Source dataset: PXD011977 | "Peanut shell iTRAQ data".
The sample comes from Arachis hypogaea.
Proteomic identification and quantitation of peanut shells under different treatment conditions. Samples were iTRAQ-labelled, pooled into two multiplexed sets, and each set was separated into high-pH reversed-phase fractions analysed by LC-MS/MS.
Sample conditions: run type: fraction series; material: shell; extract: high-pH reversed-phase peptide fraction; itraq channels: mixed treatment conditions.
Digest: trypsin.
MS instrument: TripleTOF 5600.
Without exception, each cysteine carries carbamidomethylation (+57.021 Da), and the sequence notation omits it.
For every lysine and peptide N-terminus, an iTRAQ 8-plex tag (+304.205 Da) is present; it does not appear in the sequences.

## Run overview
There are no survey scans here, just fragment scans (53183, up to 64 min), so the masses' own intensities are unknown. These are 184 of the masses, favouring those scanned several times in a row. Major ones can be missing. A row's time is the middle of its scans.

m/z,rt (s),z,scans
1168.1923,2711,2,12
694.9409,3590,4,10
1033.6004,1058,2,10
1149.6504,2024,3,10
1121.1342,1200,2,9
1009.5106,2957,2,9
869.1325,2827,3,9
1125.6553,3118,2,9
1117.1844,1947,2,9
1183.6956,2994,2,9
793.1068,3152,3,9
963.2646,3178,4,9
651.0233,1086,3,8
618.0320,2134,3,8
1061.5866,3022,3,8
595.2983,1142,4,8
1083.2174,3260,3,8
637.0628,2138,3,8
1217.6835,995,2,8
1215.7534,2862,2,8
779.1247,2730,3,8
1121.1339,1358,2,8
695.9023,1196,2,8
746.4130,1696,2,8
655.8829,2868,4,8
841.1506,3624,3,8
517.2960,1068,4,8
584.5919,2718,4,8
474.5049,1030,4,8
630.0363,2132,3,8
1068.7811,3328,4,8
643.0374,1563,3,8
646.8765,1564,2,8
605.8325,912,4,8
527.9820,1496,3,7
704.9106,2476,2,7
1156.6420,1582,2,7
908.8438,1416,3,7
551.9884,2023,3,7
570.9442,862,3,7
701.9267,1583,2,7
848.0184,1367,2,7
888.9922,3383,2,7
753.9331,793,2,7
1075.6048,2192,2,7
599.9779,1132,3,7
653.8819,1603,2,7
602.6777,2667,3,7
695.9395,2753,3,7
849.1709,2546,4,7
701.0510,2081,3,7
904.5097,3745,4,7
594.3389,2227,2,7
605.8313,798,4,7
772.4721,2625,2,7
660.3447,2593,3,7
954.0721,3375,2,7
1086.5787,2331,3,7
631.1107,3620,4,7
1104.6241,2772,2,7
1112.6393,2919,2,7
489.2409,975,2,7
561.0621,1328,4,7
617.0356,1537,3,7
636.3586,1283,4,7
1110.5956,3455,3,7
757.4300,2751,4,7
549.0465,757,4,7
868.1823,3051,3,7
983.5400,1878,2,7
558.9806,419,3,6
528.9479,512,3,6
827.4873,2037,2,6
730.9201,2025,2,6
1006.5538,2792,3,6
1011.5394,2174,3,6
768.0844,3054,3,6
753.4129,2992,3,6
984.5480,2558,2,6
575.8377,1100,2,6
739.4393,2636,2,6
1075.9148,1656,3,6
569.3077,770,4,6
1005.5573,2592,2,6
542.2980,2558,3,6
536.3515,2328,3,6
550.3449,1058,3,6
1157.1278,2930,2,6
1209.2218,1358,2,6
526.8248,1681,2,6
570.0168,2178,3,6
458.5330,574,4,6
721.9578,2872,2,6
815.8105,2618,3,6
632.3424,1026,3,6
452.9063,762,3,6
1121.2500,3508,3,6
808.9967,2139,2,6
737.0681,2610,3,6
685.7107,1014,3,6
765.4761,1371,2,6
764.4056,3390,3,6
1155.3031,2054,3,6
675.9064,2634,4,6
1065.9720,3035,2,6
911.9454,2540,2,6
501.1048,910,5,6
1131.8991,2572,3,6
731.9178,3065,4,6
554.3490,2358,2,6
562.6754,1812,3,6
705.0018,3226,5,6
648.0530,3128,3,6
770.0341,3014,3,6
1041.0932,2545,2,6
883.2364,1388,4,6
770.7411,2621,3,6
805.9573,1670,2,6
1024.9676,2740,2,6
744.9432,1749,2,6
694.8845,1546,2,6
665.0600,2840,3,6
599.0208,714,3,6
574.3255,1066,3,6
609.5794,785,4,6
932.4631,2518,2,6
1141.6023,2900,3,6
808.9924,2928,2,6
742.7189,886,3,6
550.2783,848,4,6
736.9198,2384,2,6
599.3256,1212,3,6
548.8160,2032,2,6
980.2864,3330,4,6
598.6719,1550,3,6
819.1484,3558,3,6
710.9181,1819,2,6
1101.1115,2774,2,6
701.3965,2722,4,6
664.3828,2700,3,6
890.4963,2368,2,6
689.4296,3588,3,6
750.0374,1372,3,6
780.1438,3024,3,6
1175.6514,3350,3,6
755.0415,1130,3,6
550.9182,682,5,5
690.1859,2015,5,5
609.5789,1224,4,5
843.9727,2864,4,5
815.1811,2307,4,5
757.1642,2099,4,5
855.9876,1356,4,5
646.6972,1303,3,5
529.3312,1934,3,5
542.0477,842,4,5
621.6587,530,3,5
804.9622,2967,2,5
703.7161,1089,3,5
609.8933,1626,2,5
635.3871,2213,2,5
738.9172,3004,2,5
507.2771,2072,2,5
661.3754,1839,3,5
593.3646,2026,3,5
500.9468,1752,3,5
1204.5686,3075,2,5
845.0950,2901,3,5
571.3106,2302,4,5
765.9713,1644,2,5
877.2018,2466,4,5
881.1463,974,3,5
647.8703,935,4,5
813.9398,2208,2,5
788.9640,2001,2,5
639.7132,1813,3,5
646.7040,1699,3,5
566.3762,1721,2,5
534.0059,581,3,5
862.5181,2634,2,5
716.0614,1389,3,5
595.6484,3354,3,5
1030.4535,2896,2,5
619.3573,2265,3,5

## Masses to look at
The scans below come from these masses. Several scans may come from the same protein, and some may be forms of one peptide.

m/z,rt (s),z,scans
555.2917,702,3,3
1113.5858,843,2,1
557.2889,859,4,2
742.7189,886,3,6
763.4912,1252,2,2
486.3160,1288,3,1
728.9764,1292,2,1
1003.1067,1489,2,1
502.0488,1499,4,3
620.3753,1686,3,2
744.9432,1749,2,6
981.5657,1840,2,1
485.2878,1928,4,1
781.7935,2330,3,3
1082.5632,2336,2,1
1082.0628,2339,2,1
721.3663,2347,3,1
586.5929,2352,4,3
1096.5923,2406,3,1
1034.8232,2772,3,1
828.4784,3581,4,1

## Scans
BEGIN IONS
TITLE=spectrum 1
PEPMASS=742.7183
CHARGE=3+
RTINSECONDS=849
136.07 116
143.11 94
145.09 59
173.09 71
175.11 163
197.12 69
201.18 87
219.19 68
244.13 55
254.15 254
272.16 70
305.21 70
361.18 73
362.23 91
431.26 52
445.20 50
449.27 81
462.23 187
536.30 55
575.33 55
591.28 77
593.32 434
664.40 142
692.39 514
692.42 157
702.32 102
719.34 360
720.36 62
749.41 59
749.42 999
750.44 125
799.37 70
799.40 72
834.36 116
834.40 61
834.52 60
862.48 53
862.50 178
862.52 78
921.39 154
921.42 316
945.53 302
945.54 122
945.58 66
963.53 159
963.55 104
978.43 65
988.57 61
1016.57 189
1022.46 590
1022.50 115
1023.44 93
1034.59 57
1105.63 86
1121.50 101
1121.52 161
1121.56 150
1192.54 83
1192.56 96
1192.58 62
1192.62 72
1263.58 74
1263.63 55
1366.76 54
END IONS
Explained peaks:
361.18: y3
462.23: y4
591.28: y5
719.34: y6
834.36: y7
921.39: y8
1121.50: y10
1192.54: y11
1263.58: y12
362.23: b1
449.27: b2
536.30: b3
593.32: b4
692.39: b5
749.41: b6
862.50: b7
963.55: b8
1034.59: b9
1105.63: b10
445.20: y4-17
431.26: b2-18
945.54: b8-18
1016.57: b9-18
664.40: a5
244.13: int(SGV)
Sequence: GSSGVGLTAAVTSDQETGER 99%
From: DNA replication licensing factor MCM3 (Ahy_A03g010419, A0A445DM54)

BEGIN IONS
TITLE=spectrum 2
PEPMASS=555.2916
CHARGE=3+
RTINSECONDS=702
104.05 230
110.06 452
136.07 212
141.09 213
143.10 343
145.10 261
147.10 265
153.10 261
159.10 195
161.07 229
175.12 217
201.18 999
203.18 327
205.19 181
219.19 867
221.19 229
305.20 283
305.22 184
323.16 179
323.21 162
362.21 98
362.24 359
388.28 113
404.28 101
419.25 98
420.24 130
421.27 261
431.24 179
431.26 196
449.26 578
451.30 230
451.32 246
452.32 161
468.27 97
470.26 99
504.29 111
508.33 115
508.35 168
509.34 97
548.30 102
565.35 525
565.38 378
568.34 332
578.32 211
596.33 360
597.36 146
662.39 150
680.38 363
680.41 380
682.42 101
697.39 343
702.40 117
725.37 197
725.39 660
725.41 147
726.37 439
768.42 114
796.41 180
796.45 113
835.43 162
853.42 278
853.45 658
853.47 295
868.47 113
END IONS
Explained peaks:
451.32: y1
508.33: y2
565.35: y3
680.38: y4
362.24: b1
449.26: b2
596.33: b3
725.37: b4
796.41: b5
853.45: b6
662.39: y4-18
431.26: b2-18
578.32: b3-18
835.43: b6-18
421.27: a2
568.34: a3
Sequence: GSFEAGMDGGK 99%
From: Tr-type G domain-containing protein (Ahy_B03g061659, A0A444ZRF7)

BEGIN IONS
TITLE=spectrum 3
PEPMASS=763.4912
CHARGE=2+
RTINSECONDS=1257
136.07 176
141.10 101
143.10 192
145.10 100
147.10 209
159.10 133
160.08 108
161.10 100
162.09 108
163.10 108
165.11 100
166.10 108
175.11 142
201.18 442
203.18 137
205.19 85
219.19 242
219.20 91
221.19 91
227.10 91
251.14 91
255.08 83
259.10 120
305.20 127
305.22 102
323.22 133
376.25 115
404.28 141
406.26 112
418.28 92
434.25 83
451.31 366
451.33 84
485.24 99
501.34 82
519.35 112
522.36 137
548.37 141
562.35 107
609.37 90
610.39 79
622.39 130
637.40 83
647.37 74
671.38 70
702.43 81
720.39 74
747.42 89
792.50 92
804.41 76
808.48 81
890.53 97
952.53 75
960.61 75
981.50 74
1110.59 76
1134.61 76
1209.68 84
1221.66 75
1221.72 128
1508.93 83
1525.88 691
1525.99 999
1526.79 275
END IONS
Explained peaks:
451.31: y1
548.37: y2
376.25: b1
622.39: b3
792.50: b5
Sequence: AFVAVSVPK 90%
From: Small ribosomal subunit protein uS17c (Ahy_A04g017738, A0A445DBY7)

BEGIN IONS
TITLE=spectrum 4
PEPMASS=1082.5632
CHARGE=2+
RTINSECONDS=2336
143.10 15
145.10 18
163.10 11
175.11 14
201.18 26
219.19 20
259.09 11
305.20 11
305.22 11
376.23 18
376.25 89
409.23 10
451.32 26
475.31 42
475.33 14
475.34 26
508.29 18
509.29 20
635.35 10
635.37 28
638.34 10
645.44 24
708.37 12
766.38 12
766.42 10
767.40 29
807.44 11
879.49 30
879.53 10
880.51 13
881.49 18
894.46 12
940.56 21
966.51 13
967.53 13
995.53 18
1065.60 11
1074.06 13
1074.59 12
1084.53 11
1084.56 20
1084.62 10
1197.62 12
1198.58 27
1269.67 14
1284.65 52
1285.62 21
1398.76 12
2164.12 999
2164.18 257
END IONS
Explained peaks:
409.23: y3
508.29: y4
708.37: y6
807.44: y7
894.46: y8
995.53: y9
376.25: b1
475.31: b2
635.35: b3
766.38: b4
879.49: b5
966.51: b6
509.29: y4+i
Sequence: AVCMISNSTSVAEVFSR picked at isotope +2 80%; AVCMISN[Deamidated]STSVAEVFSR picked at isotope +1 10%
From: a variant or close relative of Tubulin alpha chain (Ahy_B10g106512, A0A444XB67)

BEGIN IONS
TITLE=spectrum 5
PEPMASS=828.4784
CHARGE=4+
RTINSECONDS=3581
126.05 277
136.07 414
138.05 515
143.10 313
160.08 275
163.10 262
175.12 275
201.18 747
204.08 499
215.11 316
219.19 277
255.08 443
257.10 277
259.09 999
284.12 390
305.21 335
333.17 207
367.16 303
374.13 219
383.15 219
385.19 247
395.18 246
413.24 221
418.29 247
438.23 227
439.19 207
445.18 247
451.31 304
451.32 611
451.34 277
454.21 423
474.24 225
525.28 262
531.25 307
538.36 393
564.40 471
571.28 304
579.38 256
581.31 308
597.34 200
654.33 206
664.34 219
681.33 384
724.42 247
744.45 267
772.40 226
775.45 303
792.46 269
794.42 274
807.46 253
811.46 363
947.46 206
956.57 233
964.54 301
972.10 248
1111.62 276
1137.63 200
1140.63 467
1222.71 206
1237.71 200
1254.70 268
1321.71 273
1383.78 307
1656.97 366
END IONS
Explained peaks: none
Sequence: unassigned

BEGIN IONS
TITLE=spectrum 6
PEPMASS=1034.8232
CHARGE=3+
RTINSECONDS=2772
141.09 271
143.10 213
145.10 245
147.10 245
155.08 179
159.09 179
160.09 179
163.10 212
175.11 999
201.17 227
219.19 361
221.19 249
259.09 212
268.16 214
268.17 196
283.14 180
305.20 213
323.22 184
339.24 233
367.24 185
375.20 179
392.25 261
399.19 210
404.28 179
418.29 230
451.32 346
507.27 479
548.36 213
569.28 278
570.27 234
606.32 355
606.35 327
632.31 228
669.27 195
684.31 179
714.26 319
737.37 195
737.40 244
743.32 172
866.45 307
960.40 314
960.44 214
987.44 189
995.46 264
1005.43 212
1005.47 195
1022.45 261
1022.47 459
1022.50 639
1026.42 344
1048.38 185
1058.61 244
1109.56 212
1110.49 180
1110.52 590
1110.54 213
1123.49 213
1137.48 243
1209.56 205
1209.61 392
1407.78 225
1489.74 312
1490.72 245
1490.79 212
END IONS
Explained peaks:
569.28: y5
684.31: y6
960.40: y8
1123.49: y9
392.25: b1
507.27: b2
606.35: b3
737.37: b4
995.46: b6
1110.49: b7
1209.56: b8
Sequence: SDVMEEDVMGSEPGLVYFEDGSYSR 90%
From: Calycin-like protein (Ahy_B09g095352, A0A444XDZ4)

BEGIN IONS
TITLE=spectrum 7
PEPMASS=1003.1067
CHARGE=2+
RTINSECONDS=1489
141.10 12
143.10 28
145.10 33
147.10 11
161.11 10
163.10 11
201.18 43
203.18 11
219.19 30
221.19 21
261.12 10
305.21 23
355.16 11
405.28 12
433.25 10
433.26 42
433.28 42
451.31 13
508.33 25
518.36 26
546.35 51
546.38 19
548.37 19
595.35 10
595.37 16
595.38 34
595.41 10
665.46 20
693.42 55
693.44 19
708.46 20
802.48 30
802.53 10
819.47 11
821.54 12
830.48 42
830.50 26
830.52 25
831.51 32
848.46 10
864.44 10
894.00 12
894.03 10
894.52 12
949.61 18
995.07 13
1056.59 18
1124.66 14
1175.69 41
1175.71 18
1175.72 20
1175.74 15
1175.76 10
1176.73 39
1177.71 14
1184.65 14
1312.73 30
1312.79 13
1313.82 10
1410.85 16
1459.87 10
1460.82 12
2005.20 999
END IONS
Explained peaks:
451.31: y1
508.33: y2
595.37: y3
708.46: y4
821.54: y5
949.61: y6
1175.69: y8
1312.73: y9
433.26: b1
546.35: b2
693.42: b3
830.48: b4
1056.59: b6
1184.65: b7
405.28: a1
518.36: a2
802.48: a4
Sequence: QLFHPEQLISGK 99%
From: Tubulin alpha chain (Ahy_B10g106512, A0A444XB67)

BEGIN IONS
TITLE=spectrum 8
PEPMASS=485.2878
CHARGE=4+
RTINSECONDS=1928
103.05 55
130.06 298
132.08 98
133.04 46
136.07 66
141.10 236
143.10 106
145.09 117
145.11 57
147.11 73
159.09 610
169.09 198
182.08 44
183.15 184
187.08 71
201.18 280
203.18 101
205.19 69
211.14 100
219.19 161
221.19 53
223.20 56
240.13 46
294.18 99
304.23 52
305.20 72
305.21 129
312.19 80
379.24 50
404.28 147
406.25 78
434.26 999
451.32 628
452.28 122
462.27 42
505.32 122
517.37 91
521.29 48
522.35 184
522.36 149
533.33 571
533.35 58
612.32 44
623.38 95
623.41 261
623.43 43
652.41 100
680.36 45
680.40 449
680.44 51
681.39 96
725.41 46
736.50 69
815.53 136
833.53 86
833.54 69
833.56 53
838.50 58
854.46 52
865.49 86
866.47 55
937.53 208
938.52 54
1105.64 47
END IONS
Explained peaks:
451.32: y1
522.35: y2
623.41: y3
833.54: y5
434.26: b1
533.33: b2
680.40: b3
866.47: b4
815.53: y5-18
505.32: a2
652.41: a3
240.13: int(APA)
294.18: int(PLT-18)
312.19: int(PLT)
379.24: int(PAPL)
Sequence: EVFWAPAPLTAK 99%
From: Uncharacterized protein (Ahy_A01g000346, A0A445EJZ3)

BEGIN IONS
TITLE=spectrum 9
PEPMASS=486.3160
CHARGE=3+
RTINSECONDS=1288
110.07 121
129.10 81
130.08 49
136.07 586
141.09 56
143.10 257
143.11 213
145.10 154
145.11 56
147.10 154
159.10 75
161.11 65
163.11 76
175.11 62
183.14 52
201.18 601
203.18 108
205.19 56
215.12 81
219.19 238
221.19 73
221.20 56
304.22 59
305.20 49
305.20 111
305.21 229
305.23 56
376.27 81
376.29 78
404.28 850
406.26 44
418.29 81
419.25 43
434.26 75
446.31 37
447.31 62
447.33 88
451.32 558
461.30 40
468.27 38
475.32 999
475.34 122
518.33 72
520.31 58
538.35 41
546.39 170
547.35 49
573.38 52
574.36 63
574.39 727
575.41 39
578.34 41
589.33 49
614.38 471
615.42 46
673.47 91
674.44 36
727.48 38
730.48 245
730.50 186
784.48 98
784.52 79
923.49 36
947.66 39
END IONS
Explained peaks:
451.32: y1
614.38: y2
727.48: y3
784.48: y4
404.28: b1
475.32: b2
574.39: b3
730.48: b5
376.29: a1
447.33: a2
546.39: a3
305.21: whole tag
Sequence: VAVVGIYK 99%
From: DNA replication licensing factor MCM3 (Ahy_A03g010419, A0A445DM54)

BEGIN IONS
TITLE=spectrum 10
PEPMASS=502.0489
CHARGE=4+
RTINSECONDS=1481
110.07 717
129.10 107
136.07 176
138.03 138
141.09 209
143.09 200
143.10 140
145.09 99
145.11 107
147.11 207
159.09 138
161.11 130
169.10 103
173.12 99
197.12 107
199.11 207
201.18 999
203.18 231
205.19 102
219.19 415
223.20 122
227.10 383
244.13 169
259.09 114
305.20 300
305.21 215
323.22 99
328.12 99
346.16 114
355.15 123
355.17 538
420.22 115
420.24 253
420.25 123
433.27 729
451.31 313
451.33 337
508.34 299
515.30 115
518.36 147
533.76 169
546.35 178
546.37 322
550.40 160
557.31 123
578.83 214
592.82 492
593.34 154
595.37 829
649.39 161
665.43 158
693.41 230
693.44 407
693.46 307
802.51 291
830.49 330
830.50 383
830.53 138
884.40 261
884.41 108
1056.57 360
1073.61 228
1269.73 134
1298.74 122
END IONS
Same neutral mass as scan 7, at another charge and at about the same time. Recurring here: scan 7's b1, b2, b3, b4, b6, y1, y2 and y3.
Explained peaks:
451.31: y1
508.34: y2
595.37: y3
433.27: b1
546.35: b2
693.41: b3
830.49: b4
1056.57: b6
592.82: b7(2+)
518.36: a2
665.43: a3
Sequence: QLFHPEQLISGK 99%
From: Tubulin alpha chain (Ahy_B10g106512, A0A444XB67)

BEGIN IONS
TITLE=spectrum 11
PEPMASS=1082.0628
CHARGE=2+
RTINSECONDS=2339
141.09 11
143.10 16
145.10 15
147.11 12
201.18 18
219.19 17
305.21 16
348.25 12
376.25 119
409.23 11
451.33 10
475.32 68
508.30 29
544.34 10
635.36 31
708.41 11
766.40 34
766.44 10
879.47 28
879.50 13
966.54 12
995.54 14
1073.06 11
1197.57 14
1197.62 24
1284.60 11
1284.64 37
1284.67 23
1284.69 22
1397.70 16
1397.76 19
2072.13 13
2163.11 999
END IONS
Explained peaks:
1197.57: y11
1284.60: y12
1397.70: y13
376.25: b1
475.32: b2
635.36: b3
766.40: b4
879.47: b5
348.25: a1
1073.06: precursor-18(2+)
305.21: whole tag
Sequence: AVCMISN[Deamidated]STSVAEVFSR 70%
From: a variant or close relative of Tubulin alpha chain (Ahy_B10g106512, A0A444XB67), if the peptide is right

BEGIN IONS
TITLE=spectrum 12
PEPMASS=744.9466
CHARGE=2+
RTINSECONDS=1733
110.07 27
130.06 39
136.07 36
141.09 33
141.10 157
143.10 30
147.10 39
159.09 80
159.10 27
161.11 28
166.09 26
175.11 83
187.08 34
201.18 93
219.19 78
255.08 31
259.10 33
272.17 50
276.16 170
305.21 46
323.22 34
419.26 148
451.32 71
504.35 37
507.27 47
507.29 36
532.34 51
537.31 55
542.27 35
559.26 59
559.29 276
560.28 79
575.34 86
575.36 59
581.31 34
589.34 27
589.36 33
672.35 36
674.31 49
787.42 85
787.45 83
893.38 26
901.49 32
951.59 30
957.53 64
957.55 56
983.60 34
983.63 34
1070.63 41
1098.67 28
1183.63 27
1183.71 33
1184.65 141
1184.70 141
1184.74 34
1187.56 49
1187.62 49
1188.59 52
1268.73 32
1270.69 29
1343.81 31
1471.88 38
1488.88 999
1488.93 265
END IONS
Explained peaks:
575.34: y5
787.42: y7
957.53: y9
1070.63: y10
419.26: b1
532.34: b2
589.36: b3
504.35: a2
1488.88: precursor
305.21: whole tag
Sequence: NIGLPDSLLSR 90%
From: DNA replication licensing factor MCM3 (Ahy_A03g010419, A0A445DM54)

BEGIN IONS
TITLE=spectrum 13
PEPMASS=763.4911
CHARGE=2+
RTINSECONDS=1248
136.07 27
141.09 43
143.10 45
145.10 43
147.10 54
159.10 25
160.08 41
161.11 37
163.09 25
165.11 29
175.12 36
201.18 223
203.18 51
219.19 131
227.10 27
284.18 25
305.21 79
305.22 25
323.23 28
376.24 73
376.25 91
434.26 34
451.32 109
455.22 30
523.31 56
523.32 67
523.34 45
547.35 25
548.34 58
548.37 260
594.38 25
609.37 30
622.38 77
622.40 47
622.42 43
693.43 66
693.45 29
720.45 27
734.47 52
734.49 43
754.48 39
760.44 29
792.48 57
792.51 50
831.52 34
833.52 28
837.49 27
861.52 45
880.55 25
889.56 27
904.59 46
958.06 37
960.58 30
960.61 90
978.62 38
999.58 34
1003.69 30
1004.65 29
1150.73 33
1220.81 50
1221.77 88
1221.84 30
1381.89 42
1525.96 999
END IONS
Same precursor as scan 3 and at about the same time. The peaks in common include scan 3's b1, b3, b5, y1 and y2.
Explained peaks:
451.32: y1
548.37: y2
734.47: y4
904.59: y6
1150.73: y8
376.25: b1
523.32: b2
622.38: b3
693.43: b4
792.48: b5
978.62: b7
861.52: b6-18
960.58: b7-18
754.48: precursor-18(2+)
1525.96: precursor
Sequence: AFVAVSVPK 99%
From: Small ribosomal subunit protein uS17c (Ahy_A04g017738, A0A445DBY7)

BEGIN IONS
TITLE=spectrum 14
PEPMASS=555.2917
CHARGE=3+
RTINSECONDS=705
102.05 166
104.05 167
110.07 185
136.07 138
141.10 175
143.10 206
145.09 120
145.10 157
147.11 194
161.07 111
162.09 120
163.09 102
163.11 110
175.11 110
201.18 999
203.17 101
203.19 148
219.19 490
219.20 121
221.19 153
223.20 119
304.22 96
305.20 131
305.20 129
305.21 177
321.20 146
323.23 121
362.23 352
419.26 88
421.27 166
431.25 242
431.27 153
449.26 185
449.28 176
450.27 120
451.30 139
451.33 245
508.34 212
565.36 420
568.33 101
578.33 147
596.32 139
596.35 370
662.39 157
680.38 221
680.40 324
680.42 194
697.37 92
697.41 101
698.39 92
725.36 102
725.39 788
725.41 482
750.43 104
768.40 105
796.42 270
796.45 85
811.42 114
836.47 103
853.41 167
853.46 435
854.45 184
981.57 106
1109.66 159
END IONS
Same precursor as scan 2 and at about the same time. Recurring here: that scan's b1, b2, b3, b5 and y3.
Explained peaks:
508.34: y2
565.36: y3
680.40: y4
811.42: y5
362.23: b1
449.26: b2
596.32: b3
725.39: b4
796.42: b5
662.39: y4-18
431.25: b2-18
578.33: b3-18
421.27: a2
568.33: a3
305.21: whole tag
Sequence: GSFEAGMDGGK 99%
From: Tr-type G domain-containing protein (Ahy_B03g061659, A0A444ZRF7)

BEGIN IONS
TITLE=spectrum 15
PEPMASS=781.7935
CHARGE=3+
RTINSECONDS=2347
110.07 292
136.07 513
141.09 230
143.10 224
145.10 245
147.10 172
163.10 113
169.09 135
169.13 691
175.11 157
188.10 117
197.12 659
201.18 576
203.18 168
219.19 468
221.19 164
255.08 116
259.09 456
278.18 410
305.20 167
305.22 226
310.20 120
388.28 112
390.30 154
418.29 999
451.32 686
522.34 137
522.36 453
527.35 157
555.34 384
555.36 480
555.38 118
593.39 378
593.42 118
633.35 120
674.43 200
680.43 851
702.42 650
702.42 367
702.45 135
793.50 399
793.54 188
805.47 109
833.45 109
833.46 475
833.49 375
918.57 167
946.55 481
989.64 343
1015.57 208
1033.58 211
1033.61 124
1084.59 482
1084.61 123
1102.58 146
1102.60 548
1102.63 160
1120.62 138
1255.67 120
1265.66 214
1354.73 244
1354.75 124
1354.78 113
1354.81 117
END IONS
Explained peaks:
451.32: y1
522.36: y2
593.39: y3
680.43: y4
793.50: y5
989.64: y7
418.29: b1
555.36: b2
278.18: b2(2+)
702.42: b3
833.46: b4
946.55: b5
1033.58: b6
1120.62: b7
1354.73: b9
1015.57: b6-18
1102.60: b7-18
1265.66: b8-18
390.30: a1
527.35: a2
674.43: a3
805.47: a4
Sequence: IHFMLSSYAPVISAAK 99%
From: Tubulin alpha chain (Ahy_B10g106512, A0A444XB67)

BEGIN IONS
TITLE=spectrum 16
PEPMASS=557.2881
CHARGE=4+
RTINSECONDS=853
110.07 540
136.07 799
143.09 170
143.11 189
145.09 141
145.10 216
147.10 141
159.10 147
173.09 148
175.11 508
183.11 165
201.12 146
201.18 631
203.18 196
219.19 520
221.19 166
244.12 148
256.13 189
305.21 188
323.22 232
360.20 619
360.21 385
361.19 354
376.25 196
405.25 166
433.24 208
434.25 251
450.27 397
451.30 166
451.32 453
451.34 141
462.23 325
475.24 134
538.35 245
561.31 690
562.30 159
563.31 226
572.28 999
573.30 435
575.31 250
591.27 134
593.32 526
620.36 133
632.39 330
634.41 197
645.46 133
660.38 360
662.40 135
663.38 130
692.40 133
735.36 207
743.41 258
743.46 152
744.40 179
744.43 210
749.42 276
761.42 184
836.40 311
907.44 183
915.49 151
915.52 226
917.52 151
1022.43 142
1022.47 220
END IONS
The same neutral mass as scan 1, in a different charge state and at about the same time. Shared peaks include that scan's b4, b5, b6, y4 and y5.
Explained peaks:
462.23: y4
591.27: y5
1022.43: y9
593.32: b4
692.40: b5
749.42: b6
575.31: b4-18
Sequence: GSSGVGLTAAVTSDQETGER 90%
From: DNA replication licensing factor MCM3 (Ahy_A03g010419, A0A445DM54)

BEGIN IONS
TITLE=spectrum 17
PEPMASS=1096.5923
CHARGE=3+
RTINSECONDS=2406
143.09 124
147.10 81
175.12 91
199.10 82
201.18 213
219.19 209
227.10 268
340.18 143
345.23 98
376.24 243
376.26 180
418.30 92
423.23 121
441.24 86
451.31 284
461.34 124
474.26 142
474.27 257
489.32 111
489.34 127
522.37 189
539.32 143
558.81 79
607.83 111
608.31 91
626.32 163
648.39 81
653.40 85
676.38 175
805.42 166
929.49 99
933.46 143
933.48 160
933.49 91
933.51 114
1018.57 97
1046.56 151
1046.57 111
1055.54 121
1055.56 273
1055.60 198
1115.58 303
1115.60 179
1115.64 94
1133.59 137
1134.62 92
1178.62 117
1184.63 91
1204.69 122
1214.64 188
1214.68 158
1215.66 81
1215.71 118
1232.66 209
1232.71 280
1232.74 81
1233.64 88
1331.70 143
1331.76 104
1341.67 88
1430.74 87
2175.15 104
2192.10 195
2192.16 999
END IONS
Explained peaks:
451.31: y1
522.37: y2
653.40: y3
1055.56: y7
1331.70: y9
1430.74: y10
376.26: b1
539.32: b2
676.38: b3
805.42: b4
933.48: b5
1046.56: b6
1133.59: b7
1232.66: b8
929.49: b14(2+)
1233.64: y20-17(2+)
1115.58: b7-18
1214.64: b8-18
1215.66: b8-17
607.83: b8-18(2+)
608.31: b8-17(2+)
648.39: a3
1018.57: a6
441.24: int(PEIT)
626.32: int(PEITNA)
Sequence: AYHEQLSVPEITNAVFEPSSMMAK 99%
From: Tubulin alpha chain (Ahy_B10g106512, A0A444XB67)

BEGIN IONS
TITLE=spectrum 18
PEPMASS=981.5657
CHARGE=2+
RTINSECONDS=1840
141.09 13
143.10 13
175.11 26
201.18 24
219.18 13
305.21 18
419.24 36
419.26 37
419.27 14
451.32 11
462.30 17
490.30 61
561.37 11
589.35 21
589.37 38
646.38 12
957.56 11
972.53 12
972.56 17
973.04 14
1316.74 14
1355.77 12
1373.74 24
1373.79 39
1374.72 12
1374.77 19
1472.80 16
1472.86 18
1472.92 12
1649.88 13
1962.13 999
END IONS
Explained peaks:
957.56: y9
1316.74: y14
1373.74: y15
1472.80: y16
419.26: b1
490.30: b2
589.37: b3
646.38: b4
462.30: a2
561.37: a3
972.53: precursor-18(2+)
973.04: precursor-17(2+)
Sequence: NAVGGGTGSGLGSLLLER 90%
From: Tubulin alpha chain (Ahy_B10g106512, A0A444XB67)

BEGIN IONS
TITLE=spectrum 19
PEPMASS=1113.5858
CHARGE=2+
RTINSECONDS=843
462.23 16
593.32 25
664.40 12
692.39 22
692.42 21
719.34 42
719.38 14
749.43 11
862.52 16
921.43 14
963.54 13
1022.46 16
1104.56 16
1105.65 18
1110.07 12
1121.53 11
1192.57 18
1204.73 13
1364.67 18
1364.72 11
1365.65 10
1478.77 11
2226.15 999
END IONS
The same neutral mass as scan 1, in a different charge state and at about the same time. The peaks in common include scan 1's b4, b5, b8, y4 and y6.
Explained peaks:
462.23: y4
719.34: y6
593.32: b4
692.39: b5
963.54: b8
1104.56: precursor-18(2+)
Sequence: GSSGVGLTAAVTSDQETGER 90%
From: DNA replication licensing factor MCM3 (Ahy_A03g010419, A0A445DM54)

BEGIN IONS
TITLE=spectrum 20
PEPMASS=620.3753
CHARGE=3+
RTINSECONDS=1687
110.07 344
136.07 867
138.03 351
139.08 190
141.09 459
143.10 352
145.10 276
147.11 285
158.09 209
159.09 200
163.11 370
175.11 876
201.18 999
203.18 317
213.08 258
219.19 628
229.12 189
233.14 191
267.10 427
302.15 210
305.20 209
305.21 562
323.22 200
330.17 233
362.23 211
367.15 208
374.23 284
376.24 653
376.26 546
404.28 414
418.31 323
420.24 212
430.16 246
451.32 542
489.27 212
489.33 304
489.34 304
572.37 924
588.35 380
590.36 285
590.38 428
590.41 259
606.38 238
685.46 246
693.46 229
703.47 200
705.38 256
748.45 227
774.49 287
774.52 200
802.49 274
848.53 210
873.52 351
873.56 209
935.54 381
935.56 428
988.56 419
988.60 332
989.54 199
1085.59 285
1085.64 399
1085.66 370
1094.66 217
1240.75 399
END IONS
Explained peaks:
489.27: y5
588.35: y6
802.49: y8
873.52: y9
988.56: y10
1085.59: y11
376.26: b1
489.33: b2
590.38: b3
703.47: b4
774.49: b5
302.15: y3-17
572.37: b3-18
685.46: b4-18
Sequence: AITLAPN[Deamidated]ATIVAVGSR 90%
From: Uncharacterized protein (Ahy_A05g021779, A0A445CYG4)

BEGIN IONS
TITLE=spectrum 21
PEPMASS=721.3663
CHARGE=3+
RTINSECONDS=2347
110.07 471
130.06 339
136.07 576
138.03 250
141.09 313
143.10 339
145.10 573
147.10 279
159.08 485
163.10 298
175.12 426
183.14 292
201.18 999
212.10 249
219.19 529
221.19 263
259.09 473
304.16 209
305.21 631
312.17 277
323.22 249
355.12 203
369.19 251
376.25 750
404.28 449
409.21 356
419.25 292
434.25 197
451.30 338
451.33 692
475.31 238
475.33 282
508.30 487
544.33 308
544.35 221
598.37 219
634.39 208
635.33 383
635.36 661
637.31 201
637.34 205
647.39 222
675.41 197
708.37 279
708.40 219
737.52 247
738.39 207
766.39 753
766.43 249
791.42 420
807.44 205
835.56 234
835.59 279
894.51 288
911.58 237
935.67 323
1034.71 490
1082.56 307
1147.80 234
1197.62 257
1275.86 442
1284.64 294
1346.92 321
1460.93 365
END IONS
Explained peaks:
175.12: y1
409.21: y3
708.37: y6
807.44: y7
1082.56: y10
376.25: b1
475.31: b2
635.36: b3
766.39: b4
738.39: a4
305.21: whole tag
Sequence: AVCMISNSTSVAEVFSR 99%
From: a variant or close relative of Tubulin alpha chain (Ahy_B10g106512, A0A444XB67)

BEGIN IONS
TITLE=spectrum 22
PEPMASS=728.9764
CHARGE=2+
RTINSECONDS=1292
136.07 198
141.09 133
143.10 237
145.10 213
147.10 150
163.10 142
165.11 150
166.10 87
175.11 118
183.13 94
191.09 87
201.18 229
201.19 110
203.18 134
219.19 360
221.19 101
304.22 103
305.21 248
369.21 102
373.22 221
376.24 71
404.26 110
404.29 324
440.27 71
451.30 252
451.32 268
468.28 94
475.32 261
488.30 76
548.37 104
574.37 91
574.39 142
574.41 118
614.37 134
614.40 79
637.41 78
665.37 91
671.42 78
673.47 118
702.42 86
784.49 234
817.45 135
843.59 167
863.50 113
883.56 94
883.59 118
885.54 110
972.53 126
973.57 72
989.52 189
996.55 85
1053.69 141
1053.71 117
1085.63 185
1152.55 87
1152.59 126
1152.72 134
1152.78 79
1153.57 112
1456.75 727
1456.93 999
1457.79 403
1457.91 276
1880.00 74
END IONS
Same neutral mass as scan 9, in a different charge state and at about the same time. Recurring here: scan 9's b1, b2, b3, y1 and y4.
Explained peaks:
451.32: y1
784.49: y4
883.56: y5
404.29: b1
475.32: b2
574.39: b3
Sequence: VAVVGIYK 90%
From: DNA replication licensing factor MCM3 (Ahy_A03g010419, A0A445DM54)

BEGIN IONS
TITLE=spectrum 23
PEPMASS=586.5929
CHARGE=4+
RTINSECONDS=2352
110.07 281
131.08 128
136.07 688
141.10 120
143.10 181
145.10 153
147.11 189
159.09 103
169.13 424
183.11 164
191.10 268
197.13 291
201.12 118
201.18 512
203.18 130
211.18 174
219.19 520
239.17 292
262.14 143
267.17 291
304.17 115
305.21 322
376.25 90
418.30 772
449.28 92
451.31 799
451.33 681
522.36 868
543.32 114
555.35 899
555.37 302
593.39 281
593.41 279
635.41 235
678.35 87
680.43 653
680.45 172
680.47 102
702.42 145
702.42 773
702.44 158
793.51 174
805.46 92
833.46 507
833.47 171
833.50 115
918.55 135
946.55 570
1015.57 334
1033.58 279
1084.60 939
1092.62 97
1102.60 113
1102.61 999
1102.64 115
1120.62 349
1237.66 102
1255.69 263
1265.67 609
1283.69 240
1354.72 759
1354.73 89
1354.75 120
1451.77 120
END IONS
Same neutral mass as scan 15, in a different charge state and at about the same time. Recurring here: scan 15's b6, b7, b9, y1, y2, y3, y4 and y5.
Explained peaks:
451.31: y1
522.36: y2
593.39: y3
680.43: y4
793.51: y5
418.30: b1
555.35: b2
702.42: b3
833.46: b4
946.55: b5
1033.58: b6
1120.62: b7
1283.69: b8
1354.72: b9
1451.77: b10
1015.57: b6-18
1102.60: b7-18
1265.67: b8-18
1092.62: a7
1255.69: a8
201.12: int(LS)
Sequence: IHFMLSSYAPVISAAK 99%
From: Tubulin alpha chain (Ahy_B10g106512, A0A444XB67)

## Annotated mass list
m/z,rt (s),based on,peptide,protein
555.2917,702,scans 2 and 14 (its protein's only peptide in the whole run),GSFEAGMDGGK,Tr-type G domain-containing protein (A0A444ZRF7) (rests on one peptide)
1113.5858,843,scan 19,GSSGVGLTAAVTSDQETGER,DNA replication licensing factor MCM3 (A0A445DM54)
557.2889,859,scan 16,GSSGVGLTAAVTSDQETGER,DNA replication licensing factor MCM3 (A0A445DM54)
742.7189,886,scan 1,GSSGVGLTAAVTSDQETGER,DNA replication licensing factor MCM3 (A0A445DM54)
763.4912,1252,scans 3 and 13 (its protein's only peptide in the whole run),AFVAVSVPK,Small ribosomal subunit protein uS17c (A0A445DBY7) (rests on one peptide)
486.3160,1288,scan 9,VAVVGIYK,DNA replication licensing factor MCM3 (A0A445DM54)
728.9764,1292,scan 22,VAVVGIYK,DNA replication licensing factor MCM3 (A0A445DM54)
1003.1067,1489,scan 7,QLFHPEQLISGK,Tubulin alpha chain (A0A444XB67)
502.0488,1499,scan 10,QLFHPEQLISGK,Tubulin alpha chain (A0A444XB67)
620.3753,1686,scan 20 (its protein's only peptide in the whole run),AITLAPN[Deamidated]ATIVAVGSR,Uncharacterized protein (A0A445CYG4) (rests on one peptide)
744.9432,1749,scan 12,NIGLPDSLLSR,DNA replication licensing factor MCM3 (A0A445DM54)
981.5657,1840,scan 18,NAVGGGTGSGLGSLLLER,Tubulin alpha chain (A0A444XB67)
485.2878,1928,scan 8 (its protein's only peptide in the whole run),EVFWAPAPLTAK,Uncharacterized protein (A0A445EJZ3) (rests on one peptide)
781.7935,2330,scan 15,IHFMLSSYAPVISAAK,Tubulin alpha chain (A0A444XB67)
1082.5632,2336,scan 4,AVCMISNSTSVAEVFSR picked at isotope +2 (uncertain),a variant or close relative of Tubulin alpha chain (A0A444XB67)
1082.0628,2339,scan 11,AVCMISN[Deamidated]STSVAEVFSR (uncertain),"a variant or close relative of Tubulin alpha chain (A0A444XB67), if the peptide is right"
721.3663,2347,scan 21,AVCMISNSTSVAEVFSR,a variant or close relative of Tubulin alpha chain (A0A444XB67)
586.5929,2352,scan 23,IHFMLSSYAPVISAAK,Tubulin alpha chain (A0A444XB67)
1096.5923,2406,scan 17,AYHEQLSVPEITNAVFEPSSMMAK,Tubulin alpha chain (A0A444XB67)
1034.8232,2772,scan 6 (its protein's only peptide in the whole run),SDVMEEDVMGSEPGLVYFEDGSYSR,Calycin-like protein (A0A444XDZ4) (rests on one peptide)
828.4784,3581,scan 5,unknown,-

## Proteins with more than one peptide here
- Scans 1, 9, 12, 16, 19 and 22: 3 peptides of DNA replication licensing factor MCM3 (Ahy_A03g010419, A0A445DM54). These scans cover residues 230-237, 366-385 and 462-472 of its 776 residues.
- Scans 4, 7, 10, 15, 17, 18, 21 and 23: 5 peptides of Tubulin alpha chain (Ahy_B10g106512, A0A444XB67) or of its close relatives. Scan 11 may belong here too.